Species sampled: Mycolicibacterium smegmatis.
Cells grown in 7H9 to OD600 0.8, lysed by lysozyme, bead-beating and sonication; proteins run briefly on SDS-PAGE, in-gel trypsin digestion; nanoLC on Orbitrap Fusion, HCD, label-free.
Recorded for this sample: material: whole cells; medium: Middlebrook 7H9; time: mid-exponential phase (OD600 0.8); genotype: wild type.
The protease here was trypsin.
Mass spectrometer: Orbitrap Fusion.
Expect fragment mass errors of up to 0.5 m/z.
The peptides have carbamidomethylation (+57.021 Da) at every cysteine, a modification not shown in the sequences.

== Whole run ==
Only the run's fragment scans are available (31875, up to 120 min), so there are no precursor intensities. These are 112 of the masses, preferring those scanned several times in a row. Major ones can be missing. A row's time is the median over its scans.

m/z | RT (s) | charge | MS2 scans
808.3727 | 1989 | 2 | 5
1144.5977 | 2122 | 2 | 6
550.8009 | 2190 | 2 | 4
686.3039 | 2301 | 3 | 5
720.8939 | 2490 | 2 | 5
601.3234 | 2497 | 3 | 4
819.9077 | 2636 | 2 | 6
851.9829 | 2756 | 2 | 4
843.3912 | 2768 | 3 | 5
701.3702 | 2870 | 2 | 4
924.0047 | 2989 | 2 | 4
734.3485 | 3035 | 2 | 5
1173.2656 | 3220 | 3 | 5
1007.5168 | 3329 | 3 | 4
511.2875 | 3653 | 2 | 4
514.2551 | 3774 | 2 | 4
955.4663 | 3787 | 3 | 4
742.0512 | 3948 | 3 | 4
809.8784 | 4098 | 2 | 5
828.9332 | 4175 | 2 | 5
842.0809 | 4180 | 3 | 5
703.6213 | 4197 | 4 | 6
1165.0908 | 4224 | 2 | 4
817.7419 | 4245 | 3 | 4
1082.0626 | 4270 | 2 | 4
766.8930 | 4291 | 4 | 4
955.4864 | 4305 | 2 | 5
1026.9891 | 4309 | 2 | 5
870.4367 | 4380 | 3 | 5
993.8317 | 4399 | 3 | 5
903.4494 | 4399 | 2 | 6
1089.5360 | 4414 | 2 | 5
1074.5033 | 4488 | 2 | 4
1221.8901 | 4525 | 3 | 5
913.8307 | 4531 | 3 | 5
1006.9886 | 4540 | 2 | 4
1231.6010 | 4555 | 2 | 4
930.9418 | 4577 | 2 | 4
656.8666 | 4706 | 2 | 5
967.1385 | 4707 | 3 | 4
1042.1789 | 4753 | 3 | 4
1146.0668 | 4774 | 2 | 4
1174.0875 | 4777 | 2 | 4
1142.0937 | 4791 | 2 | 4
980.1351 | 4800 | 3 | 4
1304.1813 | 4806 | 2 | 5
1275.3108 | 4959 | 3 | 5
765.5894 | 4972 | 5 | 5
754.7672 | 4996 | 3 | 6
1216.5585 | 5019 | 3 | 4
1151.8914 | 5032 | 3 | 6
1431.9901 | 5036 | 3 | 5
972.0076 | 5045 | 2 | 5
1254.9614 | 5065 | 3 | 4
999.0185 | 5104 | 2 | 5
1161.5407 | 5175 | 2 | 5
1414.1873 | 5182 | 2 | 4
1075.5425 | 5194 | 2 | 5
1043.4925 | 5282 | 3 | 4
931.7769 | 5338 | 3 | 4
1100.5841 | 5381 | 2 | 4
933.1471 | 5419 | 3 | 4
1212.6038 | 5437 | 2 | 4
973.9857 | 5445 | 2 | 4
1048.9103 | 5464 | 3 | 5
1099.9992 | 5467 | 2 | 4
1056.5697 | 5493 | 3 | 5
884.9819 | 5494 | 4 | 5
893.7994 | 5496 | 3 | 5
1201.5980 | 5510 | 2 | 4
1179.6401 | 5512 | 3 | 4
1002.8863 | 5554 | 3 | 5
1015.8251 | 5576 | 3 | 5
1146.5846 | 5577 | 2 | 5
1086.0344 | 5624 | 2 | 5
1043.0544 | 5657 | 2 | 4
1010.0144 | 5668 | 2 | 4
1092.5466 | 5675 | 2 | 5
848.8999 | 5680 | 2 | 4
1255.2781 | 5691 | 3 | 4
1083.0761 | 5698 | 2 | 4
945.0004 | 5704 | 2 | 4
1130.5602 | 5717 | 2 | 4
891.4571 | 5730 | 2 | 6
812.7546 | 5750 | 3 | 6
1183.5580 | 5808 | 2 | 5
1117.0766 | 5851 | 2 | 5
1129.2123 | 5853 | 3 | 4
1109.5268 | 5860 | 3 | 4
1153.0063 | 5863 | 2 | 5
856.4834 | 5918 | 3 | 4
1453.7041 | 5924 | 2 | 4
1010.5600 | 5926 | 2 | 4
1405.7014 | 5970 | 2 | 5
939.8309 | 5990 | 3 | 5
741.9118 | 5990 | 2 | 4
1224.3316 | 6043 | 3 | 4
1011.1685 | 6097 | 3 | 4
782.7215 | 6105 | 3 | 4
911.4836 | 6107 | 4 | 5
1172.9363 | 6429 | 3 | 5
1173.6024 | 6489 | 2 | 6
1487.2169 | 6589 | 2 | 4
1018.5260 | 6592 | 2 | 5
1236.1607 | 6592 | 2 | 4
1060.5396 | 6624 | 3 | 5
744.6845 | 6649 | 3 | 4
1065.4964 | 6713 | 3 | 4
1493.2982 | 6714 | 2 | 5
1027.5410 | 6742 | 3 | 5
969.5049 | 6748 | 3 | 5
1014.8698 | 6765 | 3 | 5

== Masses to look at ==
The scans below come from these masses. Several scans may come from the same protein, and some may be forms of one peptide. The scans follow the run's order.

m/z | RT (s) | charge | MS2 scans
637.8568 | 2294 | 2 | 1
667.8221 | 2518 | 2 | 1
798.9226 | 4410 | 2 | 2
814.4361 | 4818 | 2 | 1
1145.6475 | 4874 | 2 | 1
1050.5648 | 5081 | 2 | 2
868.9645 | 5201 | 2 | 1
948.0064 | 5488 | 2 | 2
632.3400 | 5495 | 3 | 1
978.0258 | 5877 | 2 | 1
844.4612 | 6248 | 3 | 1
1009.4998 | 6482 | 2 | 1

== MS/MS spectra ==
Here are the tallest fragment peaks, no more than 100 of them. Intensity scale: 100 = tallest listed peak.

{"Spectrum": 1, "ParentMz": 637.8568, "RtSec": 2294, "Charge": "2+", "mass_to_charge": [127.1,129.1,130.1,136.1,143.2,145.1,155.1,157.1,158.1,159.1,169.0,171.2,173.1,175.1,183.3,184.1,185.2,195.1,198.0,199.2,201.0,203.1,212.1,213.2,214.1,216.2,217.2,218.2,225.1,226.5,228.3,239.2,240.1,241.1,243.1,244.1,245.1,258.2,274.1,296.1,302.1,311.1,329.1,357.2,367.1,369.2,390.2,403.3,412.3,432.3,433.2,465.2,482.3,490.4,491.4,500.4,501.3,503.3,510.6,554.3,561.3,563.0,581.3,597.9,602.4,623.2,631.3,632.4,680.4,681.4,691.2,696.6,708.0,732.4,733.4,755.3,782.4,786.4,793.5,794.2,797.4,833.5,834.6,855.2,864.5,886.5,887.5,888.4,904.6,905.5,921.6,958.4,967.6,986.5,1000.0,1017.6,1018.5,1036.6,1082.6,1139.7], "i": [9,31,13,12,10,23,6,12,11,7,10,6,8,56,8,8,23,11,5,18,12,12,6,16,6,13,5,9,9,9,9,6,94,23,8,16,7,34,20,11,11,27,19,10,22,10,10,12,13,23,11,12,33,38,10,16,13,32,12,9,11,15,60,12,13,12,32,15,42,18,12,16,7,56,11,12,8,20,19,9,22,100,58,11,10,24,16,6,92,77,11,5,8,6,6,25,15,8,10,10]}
Best match: GSLLATTQAGTVR
Confidence: near certain, 99%
From: Porphobilinogen deaminase (hemC, A0QR18)
Peak assignments: 833.5 = y8 | 240.1 = b3-18 | 904.6 = y9 | 834.6 = y8 M+1 | 732.4 = y7 | 175.1 = y1 | 258.2 = b3 | 631.3 = y6 | 503.3 = y5 | 1017.6 = y10 | 432.3 = y4 | 145.1 = b2 | 274.1 = y2 | 1018.5 = y10 M+1 | 632.4 = y6 M+1 | 157.1 = y1-18 | 733.4 = y7 M+1 | 1082.6 = b12-18 | 127.1 = b2-18

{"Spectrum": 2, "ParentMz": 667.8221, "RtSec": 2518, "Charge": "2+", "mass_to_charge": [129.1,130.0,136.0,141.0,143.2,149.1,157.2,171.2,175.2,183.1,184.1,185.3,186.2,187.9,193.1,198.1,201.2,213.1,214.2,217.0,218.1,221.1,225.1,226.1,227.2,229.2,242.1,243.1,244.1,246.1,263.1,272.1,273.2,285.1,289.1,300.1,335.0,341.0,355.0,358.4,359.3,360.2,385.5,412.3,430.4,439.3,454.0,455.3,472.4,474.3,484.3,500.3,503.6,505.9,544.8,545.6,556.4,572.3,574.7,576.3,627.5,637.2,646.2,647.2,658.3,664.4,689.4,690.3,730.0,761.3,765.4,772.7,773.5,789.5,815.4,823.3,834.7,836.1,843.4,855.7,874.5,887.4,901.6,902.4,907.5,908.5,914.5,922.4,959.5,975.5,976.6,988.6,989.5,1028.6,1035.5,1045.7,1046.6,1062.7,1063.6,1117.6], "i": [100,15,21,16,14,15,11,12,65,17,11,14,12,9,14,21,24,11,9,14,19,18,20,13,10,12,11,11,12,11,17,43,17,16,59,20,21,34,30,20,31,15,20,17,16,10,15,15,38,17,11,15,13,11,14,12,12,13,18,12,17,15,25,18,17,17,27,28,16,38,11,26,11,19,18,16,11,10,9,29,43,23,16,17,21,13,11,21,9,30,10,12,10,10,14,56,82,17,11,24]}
Best match: GCAATLDGSDVIR
Confidence: near certain, 99%
From: Porphobilinogen deaminase (hemC, A0QR18)
Peak assignments: 1046.6 = y10 | 175.2 = y1 | 289.1 = b3 | 874.5 = y8 | 761.3 = y7 | 975.5 = y9 | 689.4 = b7 | 1117.6 = y11 | 218.1 = b2 | 360.2 = b4 | 157.2 = y1-18 | 976.6 = y9 M+1 | 1028.6 = y10-18

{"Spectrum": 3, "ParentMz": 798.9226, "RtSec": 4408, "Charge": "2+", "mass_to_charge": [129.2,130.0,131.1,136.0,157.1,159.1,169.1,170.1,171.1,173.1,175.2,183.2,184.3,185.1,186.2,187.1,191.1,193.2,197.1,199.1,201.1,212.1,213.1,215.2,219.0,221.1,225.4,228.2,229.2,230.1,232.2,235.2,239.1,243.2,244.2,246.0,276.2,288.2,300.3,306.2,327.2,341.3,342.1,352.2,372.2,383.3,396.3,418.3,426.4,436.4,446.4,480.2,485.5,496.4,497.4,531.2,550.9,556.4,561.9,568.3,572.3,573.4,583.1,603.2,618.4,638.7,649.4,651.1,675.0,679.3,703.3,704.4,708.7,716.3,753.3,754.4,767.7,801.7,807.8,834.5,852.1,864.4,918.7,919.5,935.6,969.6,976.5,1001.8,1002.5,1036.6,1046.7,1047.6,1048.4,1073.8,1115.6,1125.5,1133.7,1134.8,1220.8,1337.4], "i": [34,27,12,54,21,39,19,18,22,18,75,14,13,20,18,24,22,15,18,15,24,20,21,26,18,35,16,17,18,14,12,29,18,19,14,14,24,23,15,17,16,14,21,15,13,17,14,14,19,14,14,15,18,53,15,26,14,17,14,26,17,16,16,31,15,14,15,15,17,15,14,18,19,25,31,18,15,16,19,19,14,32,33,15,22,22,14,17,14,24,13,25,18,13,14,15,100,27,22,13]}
Best match: AFGTSPTAGVVTFVSR
Confidence: near certain, 99%
From: Uncharacterized protein (MSMEI_4687, I7GCY3)
Peak assignments: 1133.7 = y11 | 175.2 = y1 | 864.4 = y8 | 1134.8 = y11 M+1 | 276.2 = b3 | 201.1 = b2-18 | 1036.6 = y10 | 935.6 = y9 | 1220.8 = y12 | 191.1 = a2 | 157.1 = y1-18 | 219.0 = b2

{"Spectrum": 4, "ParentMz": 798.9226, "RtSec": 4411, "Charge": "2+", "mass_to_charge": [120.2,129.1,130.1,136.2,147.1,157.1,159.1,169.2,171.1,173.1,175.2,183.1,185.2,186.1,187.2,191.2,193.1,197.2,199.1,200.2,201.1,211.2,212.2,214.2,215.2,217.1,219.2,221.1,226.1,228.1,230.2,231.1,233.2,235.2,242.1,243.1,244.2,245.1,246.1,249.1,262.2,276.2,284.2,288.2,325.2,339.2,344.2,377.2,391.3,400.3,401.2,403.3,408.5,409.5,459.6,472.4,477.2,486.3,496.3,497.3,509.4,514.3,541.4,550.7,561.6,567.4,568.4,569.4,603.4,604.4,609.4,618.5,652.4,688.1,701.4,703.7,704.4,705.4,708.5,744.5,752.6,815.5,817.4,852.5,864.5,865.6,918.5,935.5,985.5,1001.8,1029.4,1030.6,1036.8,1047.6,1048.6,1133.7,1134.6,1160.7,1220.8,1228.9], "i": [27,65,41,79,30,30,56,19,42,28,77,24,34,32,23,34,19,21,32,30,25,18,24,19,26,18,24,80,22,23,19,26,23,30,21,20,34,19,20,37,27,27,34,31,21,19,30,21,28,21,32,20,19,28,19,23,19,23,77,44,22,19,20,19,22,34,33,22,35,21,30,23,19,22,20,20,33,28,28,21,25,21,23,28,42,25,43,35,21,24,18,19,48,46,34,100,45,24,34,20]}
The same precursor as scan 3 and at about the same time. Recurring here: scan 3's b2, b3, y1, y8, y9, y10, y11 and y12.
Best match: AFGTSPTAGVVTFVSR
Confidence: near certain, 99%
From: Uncharacterized protein (MSMEI_4687, I7GCY3)
Peak assignments: 1133.7 = y11 | 175.2 = y1 | 1036.8 = y10 | 1134.6 = y11 M+1 | 864.5 = y8 | 935.5 = y9 | 191.2 = a2 | 1220.8 = y12 | 567.4 = y11^2 | 609.4 = y5 | 157.1 = y1-18 | 708.5 = y6 | 262.2 = y2 | 276.2 = b3 | 120.2 = Imm-F | 865.6 = y8 M+1 | 219.2 = b2 | 377.2 = b4

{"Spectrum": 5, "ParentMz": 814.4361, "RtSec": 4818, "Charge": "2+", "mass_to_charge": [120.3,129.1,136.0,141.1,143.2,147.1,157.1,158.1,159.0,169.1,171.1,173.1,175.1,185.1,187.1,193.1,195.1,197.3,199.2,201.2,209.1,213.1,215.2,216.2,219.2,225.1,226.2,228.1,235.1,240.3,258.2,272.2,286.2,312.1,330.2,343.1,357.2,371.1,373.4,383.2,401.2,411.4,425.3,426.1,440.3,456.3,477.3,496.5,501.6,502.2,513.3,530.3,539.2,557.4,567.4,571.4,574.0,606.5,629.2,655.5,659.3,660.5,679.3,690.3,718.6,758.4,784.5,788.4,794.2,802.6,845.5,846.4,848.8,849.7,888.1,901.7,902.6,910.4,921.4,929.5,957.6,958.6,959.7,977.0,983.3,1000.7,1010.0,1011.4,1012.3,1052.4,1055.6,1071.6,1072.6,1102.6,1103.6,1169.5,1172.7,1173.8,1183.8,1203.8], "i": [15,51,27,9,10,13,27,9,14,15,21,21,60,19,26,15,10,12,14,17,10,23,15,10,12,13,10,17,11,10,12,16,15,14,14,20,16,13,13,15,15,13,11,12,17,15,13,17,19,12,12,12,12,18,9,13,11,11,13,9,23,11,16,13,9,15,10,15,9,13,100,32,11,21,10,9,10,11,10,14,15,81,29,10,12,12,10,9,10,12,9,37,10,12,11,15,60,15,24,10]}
Best match: GVADLTILGEENQIR
Confidence: near certain, 99%
From: Phosphate acetyltransferase (pta, I7FWZ7)
Peak assignments: 845.5 = y7 | 958.6 = y8 | 175.1 = y1 | 1172.7 = y10 | 129.1 = a2 | 1071.6 = y9 | 846.4 = y7 M+1 | 959.7 = y8 M+1 | 157.1 = b2 | 659.3 = y5 | 343.1 = b4 | 557.4 = b6 | 228.1 = b3 | 1173.8 = y10 M+1 | 456.3 = b5 | 788.4 = y6 | 539.2 = b6-18 | 513.3 = y4-17 | 530.3 = y4 | 660.5 = y5 M+1 | 1072.6 = y9 M+1

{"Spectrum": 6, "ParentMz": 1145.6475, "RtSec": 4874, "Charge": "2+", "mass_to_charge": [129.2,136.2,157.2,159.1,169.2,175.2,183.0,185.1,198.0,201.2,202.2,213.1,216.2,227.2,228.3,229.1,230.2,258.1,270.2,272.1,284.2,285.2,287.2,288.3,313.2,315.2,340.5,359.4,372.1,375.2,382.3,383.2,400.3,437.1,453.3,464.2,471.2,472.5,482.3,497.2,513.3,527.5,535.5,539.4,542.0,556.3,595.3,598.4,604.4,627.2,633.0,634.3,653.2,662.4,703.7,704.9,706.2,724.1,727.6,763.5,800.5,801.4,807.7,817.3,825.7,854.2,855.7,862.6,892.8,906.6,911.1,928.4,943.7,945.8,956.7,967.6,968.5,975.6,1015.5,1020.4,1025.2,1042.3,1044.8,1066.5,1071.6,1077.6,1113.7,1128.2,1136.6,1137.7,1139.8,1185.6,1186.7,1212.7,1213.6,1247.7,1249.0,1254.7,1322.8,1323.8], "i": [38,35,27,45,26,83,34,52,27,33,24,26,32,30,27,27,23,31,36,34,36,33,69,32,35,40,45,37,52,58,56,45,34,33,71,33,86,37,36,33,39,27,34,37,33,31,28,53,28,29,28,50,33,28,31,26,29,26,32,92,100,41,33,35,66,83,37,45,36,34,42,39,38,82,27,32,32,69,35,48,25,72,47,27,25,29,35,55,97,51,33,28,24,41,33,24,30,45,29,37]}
Best match: SAGAIAIGPVLQGLNKPVNDLSR
Confidence: near certain, 99%
From: Phosphate acetyltransferase (pta, I7FWZ7)
Peak assignments: 800.5 = y7 | 1136.6 = p-18^2 | 471.2 = b6 | 175.2 = y1 | 854.2 = y16^2 | 453.3 = b6-18 | 287.2 = b4 | 825.7 = y15^2 | 375.2 = y3 | 382.3 = b5-18 | 159.1 = b2 | 801.4 = y7 M+1 | 1212.7 = y11 | 400.3 = b5 | 1213.6 = y11 M+1 | 216.2 = b3 | 727.6 = y13^2 | 1322.8 = y12-18 | 604.4 = y5 | 198.0 = b3-18 | 1066.5 = y21^2 | 157.2 = y1-18

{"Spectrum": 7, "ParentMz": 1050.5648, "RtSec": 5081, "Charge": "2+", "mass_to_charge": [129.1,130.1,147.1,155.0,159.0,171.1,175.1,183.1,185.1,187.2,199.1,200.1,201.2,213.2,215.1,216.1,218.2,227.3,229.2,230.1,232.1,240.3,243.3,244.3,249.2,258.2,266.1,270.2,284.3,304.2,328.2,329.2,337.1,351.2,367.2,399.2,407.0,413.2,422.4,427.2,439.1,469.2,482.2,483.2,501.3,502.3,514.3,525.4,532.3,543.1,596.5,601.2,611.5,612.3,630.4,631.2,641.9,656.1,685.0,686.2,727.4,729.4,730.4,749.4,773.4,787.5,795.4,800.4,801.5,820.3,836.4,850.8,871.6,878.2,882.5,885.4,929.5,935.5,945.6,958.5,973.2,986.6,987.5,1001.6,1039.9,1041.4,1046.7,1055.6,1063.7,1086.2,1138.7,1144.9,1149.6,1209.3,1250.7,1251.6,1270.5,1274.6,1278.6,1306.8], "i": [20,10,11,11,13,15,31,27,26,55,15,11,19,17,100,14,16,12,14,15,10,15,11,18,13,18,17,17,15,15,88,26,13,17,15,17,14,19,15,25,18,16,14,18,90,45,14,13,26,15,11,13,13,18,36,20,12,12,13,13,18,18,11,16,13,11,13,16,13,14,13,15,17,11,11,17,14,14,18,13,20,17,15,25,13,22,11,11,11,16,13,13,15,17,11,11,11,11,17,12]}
Best match: TLLVEGPIQYDAAVEPSVAK
Confidence: near certain, 99%
From: Phosphate acetyltransferase (pta, I7FWZ7)
Peak assignments: 215.1 = b2 | 501.3 = y5 | 328.2 = b3 | 187.2 = a2 | 630.4 = y6 | 427.2 = b4 | 129.1 = y1-18 | 729.4 = y7 | 612.3 = y6-18 | 871.6 = y9 | 986.6 = y10 | 218.2 = y2 | 800.4 = y8 | 1149.6 = y11 | 147.1 = y1 | 730.4 = y7 M+1

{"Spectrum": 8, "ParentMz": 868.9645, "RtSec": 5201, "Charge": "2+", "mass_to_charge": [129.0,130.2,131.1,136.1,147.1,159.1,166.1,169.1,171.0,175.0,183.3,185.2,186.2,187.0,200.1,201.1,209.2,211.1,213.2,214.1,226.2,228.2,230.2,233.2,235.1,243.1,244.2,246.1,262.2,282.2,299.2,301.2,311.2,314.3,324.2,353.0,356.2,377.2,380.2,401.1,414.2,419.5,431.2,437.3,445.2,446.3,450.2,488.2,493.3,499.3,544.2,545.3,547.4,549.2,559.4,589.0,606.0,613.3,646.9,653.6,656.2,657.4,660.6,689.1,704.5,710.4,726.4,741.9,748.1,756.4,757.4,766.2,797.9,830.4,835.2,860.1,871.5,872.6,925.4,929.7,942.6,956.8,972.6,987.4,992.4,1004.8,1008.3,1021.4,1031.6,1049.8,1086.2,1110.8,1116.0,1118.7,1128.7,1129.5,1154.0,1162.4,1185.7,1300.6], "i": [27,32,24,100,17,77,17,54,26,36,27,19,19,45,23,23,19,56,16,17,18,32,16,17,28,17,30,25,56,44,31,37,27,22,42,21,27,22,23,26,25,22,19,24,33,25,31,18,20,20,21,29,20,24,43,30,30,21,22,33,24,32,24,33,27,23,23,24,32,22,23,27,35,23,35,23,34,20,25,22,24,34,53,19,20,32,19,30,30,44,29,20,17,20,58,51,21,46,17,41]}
Best match: LPIIATPYGTFETASR
Confidence: near certain, 99%
From: Phosphate acetyltransferase (pta, I7FWZ7)
Peak assignments: 136.1 = Imm-Y | 1128.7 = y10 | 262.2 = y2 | 211.1 = b2 | 1129.5 = y10 M+1 | 324.2 = b3 | 1300.6 = y12 | 175.0 = y1 | 1031.6 = y9 | 437.3 = b4 | 860.1 = p-18^2 | 710.4 = y6

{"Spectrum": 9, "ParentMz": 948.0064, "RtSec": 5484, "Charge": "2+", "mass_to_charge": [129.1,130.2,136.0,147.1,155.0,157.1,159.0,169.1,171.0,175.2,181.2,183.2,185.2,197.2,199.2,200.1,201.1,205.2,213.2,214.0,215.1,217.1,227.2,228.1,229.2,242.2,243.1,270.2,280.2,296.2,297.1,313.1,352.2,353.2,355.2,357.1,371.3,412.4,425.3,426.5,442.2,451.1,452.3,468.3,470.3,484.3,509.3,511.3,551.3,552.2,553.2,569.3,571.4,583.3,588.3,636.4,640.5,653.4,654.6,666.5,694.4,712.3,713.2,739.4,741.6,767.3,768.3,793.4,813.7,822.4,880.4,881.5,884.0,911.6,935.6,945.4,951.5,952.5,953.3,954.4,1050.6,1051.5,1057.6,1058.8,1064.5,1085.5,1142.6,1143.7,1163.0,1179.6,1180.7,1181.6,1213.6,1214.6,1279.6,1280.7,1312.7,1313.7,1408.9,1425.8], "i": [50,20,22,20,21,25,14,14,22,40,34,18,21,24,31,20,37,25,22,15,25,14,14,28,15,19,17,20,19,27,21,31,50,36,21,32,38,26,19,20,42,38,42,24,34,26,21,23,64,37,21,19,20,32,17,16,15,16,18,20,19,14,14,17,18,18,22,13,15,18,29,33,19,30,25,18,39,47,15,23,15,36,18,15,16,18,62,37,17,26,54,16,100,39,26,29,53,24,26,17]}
Best match: EALGVLVAGMTAEHVLER
Confidence: near certain, 99%
From: Phosphate acetyltransferase (pta, I7FWZ7)
Peak assignments: 1213.6 = y11 | 1142.6 = y10 | 1312.7 = y12 | 442.2 = a5 | 452.3 = b5-18 | 175.2 = y1 | 1214.6 = y11 M+1 | 371.3 = b4 | 1143.7 = y10 M+1 | 201.1 = b2 | 470.3 = b5 | 583.3 = b6 | 296.2 = b3-18 | 157.1 = y1-18 | 1313.7 = y12 M+1 | 954.4 = y8 | 183.2 = b2-18 | 1085.5 = y9 | 1425.8 = y13 | 636.4 = y5-17 | 653.4 = y5

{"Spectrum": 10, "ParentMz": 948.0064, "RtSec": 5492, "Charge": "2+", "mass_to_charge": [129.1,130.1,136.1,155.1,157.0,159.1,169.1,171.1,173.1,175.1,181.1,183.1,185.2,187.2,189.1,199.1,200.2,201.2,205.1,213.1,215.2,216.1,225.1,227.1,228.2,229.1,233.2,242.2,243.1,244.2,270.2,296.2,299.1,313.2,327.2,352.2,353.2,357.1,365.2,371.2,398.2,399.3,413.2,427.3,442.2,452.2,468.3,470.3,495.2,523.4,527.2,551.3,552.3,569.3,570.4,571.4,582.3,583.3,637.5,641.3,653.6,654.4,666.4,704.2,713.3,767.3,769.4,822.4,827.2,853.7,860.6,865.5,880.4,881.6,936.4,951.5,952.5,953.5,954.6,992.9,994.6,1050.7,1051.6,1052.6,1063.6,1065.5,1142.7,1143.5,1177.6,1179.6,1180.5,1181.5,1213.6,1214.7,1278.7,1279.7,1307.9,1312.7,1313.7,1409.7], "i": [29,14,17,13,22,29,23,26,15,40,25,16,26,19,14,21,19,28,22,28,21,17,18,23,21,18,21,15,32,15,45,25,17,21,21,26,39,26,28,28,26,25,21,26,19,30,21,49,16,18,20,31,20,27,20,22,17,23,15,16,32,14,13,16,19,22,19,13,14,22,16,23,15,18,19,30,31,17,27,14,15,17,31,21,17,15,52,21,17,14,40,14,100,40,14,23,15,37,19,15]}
Same precursor as scan 9 and at about the same time. Recurring here: that scan's b5, b6, y1, y5, y8, y10, y11 and y12.
Best match: EALGVLVAGMTAEHVLER
Confidence: near certain, 99%
From: Phosphate acetyltransferase (pta, I7FWZ7)
Peak assignments: 1213.6 = y11 | 1142.7 = y10 | 470.3 = b5 | 1214.7 = y11 M+1 | 175.1 = y1 | 353.2 = b4-18 | 1312.7 = y12 | 653.6 = y5 | 371.2 = b4 | 201.2 = b2 | 954.6 = y8 | 296.2 = b3-18 | 583.3 = b6 | 1143.5 = y10 M+1 | 1313.7 = y12 M+1 | 442.2 = a5 | 183.1 = b2-18 | 173.1 = a2 | 654.4 = y5 M+1

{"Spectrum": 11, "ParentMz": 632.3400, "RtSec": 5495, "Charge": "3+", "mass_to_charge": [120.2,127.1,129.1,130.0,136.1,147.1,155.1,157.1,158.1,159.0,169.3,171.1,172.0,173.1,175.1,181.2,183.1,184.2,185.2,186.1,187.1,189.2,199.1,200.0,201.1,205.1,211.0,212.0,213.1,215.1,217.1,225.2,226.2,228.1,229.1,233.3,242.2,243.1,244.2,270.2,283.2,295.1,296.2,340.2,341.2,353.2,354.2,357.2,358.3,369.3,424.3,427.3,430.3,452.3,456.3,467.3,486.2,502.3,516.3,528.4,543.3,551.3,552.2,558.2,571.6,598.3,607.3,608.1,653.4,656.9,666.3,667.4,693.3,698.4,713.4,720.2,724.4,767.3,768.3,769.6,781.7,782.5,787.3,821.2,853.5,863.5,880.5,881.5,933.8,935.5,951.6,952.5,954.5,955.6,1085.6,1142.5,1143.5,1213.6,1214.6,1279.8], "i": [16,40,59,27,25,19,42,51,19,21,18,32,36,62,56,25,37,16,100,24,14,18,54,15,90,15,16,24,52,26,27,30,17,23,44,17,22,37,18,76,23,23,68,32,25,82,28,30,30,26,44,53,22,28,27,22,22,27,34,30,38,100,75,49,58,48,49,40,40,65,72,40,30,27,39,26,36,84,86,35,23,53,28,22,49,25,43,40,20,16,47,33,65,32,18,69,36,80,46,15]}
The same neutral mass as scan 9, in a different charge state and at about the same time. Recurring here: that scan's b2, y1, y5, y8, y9, y10 and y11.
Best match: EALGVLVAGMTAEHVLER
Confidence: near certain, 99%
From: Phosphate acetyltransferase (pta, I7FWZ7)
Peak assignments: 201.1 = b2 | 353.2 = b4-18 | 1213.6 = y11 | 1142.5 = y10 | 296.2 = b3-18 | 954.5 = y8 | 656.9 = y12^2 | 173.1 = a2 | 571.6 = y10^2 | 175.1 = y1 | 782.5 = y6 | 157.1 = y1-18 | 853.5 = y7 | 607.3 = y11^2 | 1214.6 = y11 M+1 | 653.4 = y5 | 713.4 = y13^2 | 543.3 = y9^2 | 1143.5 = y10 M+1 | 516.3 = y4 | 955.6 = y8 M+1 | 354.2 = b4-18 M+1 | 452.3 = b5-18 | 1085.6 = y9

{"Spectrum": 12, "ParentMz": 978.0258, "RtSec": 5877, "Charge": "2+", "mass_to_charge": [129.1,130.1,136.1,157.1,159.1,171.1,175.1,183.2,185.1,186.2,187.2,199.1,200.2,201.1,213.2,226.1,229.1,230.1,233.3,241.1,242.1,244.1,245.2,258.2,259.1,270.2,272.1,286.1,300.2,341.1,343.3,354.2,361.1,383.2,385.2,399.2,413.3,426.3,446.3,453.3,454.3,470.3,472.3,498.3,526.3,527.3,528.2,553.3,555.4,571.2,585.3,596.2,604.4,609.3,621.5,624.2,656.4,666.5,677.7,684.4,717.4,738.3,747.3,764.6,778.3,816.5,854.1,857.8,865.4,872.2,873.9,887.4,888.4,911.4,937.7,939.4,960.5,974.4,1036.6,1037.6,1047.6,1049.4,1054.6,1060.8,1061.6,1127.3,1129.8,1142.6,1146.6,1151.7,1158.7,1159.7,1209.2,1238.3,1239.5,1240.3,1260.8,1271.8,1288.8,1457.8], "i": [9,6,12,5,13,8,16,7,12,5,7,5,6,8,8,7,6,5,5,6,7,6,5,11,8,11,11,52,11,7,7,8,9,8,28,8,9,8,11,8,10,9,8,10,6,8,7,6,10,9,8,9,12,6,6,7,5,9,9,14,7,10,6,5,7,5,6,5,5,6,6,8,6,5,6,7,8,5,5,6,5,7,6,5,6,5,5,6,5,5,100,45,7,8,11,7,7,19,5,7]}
Best match: DGLVLGELPTGSVIGTSSPR
Confidence: near certain, 99%
From: Porphobilinogen deaminase (hemC, A0QR18)
Peak assignments: 1158.7 = y12 | 286.1 = b3 | 1159.7 = y12 M+1 | 385.2 = b4 | 1271.8 = y13 | 175.1 = y1 | 684.4 = b7 | 604.4 = y6 | 272.1 = y2 | 446.3 = y4 | 258.2 = a3 | 498.3 = b5 | 555.4 = b6 | 470.3 = a5 | 666.5 = b7-18 | 960.5 = y10 | 527.3 = a6 | 341.1 = y3-18 | 717.4 = y7 | 1457.8 = y15 | 1061.6 = y11 | 656.4 = a7 | 157.1 = y1-18 | 816.5 = y8

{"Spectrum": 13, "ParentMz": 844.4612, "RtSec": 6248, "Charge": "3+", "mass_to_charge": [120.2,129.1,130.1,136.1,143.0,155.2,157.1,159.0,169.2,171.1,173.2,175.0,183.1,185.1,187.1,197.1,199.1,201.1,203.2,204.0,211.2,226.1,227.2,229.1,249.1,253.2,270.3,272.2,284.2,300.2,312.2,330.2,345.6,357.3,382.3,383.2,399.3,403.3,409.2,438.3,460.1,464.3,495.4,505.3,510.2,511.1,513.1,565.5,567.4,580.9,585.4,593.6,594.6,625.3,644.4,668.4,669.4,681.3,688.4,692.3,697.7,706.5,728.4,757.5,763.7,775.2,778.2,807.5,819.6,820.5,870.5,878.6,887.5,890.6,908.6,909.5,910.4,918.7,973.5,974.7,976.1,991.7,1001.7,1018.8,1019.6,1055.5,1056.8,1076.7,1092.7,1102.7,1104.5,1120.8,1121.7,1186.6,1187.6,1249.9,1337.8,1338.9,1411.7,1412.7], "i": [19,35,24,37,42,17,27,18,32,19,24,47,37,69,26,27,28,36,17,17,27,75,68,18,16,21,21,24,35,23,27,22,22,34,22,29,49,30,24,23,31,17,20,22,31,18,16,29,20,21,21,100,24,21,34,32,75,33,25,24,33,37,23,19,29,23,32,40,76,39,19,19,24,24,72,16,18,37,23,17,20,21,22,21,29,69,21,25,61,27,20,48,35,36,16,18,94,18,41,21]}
Best match: LRLPIPEVTTPQMFTYQLLDR
Confidence: near certain, 99%
From: Phosphate acetyltransferase (pta, I7FWZ7)
Peak assignments: 593.6 = b5 | 819.6 = b7 | 908.6 = y7 | 1055.5 = y8 | 1120.8 = b10 | 175.0 = y1 | 1411.7 = y11 | 807.5 = y6 | 820.5 = b7 M+1 | 918.7 = b8 | 136.1 = Imm-Y | 706.5 = y11^2 | 1186.6 = y9 | 644.4 = y5 | 460.1 = b8^2 | 403.3 = y3 | 565.5 = a5 | 383.2 = b3 | 1019.6 = b9 | 1102.7 = b10-18 | 594.6 = b5 M+1 | 890.6 = y7-18 or a8 | 272.2 = y2-18 | 1001.7 = b9-18 | 991.7 = a9 | 270.3 = b2 | 253.2 = b2-17 | 1412.7 = y11 M+1 | 120.2 = Imm-F | 909.5 = y7 M+1 | 1187.6 = y9 M+1

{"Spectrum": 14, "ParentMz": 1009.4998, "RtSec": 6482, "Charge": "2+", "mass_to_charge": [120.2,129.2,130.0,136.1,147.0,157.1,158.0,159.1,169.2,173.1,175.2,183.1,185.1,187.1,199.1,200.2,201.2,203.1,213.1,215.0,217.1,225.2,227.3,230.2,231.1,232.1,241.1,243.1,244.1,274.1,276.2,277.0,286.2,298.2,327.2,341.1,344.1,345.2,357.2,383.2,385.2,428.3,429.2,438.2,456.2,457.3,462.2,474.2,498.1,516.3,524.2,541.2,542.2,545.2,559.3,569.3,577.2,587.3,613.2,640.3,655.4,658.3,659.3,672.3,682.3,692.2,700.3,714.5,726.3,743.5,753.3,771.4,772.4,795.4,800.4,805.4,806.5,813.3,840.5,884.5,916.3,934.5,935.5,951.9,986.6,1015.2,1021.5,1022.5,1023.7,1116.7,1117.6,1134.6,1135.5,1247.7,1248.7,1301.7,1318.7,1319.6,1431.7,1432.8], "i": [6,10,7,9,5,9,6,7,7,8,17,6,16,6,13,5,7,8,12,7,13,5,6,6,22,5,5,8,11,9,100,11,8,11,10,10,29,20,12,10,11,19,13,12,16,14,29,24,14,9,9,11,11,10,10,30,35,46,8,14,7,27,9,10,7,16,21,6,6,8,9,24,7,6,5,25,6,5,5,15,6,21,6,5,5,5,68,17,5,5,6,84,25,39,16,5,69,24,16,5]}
Best match: AGDTELIAILSELDDADTR
Confidence: near certain, 99%
From: Porphobilinogen deaminase (hemC, A0QR18)
Peak assignments: 276.2 = y2 | 1134.6 = y10 | 1318.7 = y12 | 1021.5 = y9 | 587.3 = b6 | 1247.7 = y11 | 577.2 = y5 | 569.3 = b6-18 | 462.2 = y4 | 805.4 = y7 | 1135.5 = y10 M+1 | 1319.6 = y12 M+1 | 474.2 = b5 | 771.4 = b8 | 700.3 = b7 | 934.5 = y8 | 345.2 = b4 | 1022.5 = y9 M+1 | 175.2 = y1 | 692.2 = y6 | 456.2 = b5-18 | 1248.7 = y11 M+1 | 1431.7 = y13 | 884.5 = b9 | 244.1 = b3 | 327.2 = b4-18 | 559.3 = a6 or y5-18 | 672.3 = a7 | 129.2 = b2 | 753.3 = b8-18 | 157.1 = y1-18 | 743.5 = a8 | 772.4 = b8 M+1 | 682.3 = b7-18 | 935.5 = y8 M+1 | 916.3 = y8-18 | 1117.6 = y10-17 | 806.5 = y7 M+1 | 1301.7 = y12-17 | 1432.8 = y13 M+1

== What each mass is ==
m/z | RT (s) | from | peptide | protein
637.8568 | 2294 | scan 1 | GSLLATTQAGTVR | hemC
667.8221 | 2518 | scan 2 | GCAATLDGSDVIR | hemC
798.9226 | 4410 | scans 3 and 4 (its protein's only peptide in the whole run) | AFGTSPTAGVVTFVSR | Uncharacterized protein (I7GCY3) (rests on one peptide)
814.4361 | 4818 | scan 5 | GVADLTILGEENQIR | pta
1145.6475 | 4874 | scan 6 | SAGAIAIGPVLQGLNKPVNDLSR | pta
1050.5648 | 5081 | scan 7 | TLLVEGPIQYDAAVEPSVAK | pta
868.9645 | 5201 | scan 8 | LPIIATPYGTFETASR | pta
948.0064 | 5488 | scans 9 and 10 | EALGVLVAGMTAEHVLER | pta
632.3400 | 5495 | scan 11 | EALGVLVAGMTAEHVLER | pta
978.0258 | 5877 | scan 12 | DGLVLGELPTGSVIGTSSPR | hemC
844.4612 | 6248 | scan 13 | LRLPIPEVTTPQMFTYQLLDR | pta
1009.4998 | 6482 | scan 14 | AGDTELIAILSELDDADTR | hemC

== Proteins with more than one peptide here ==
- Scans 1, 2, 12 and 14: 4 peptides of Porphobilinogen deaminase (hemC, A0QR18). These scans cover residues 15-27, 111-130, 206-224 and 269-281 of its 318 residues.
- Scans 5, 6, 7, 8, 9, 10, 11 and 13: 6 peptides of Phosphate acetyltransferase (pta, I7FWZ7). These scans cover residues 230-247, 305-320, 356-376, 405-419, 596-615 and 648-670 of its 692 residues.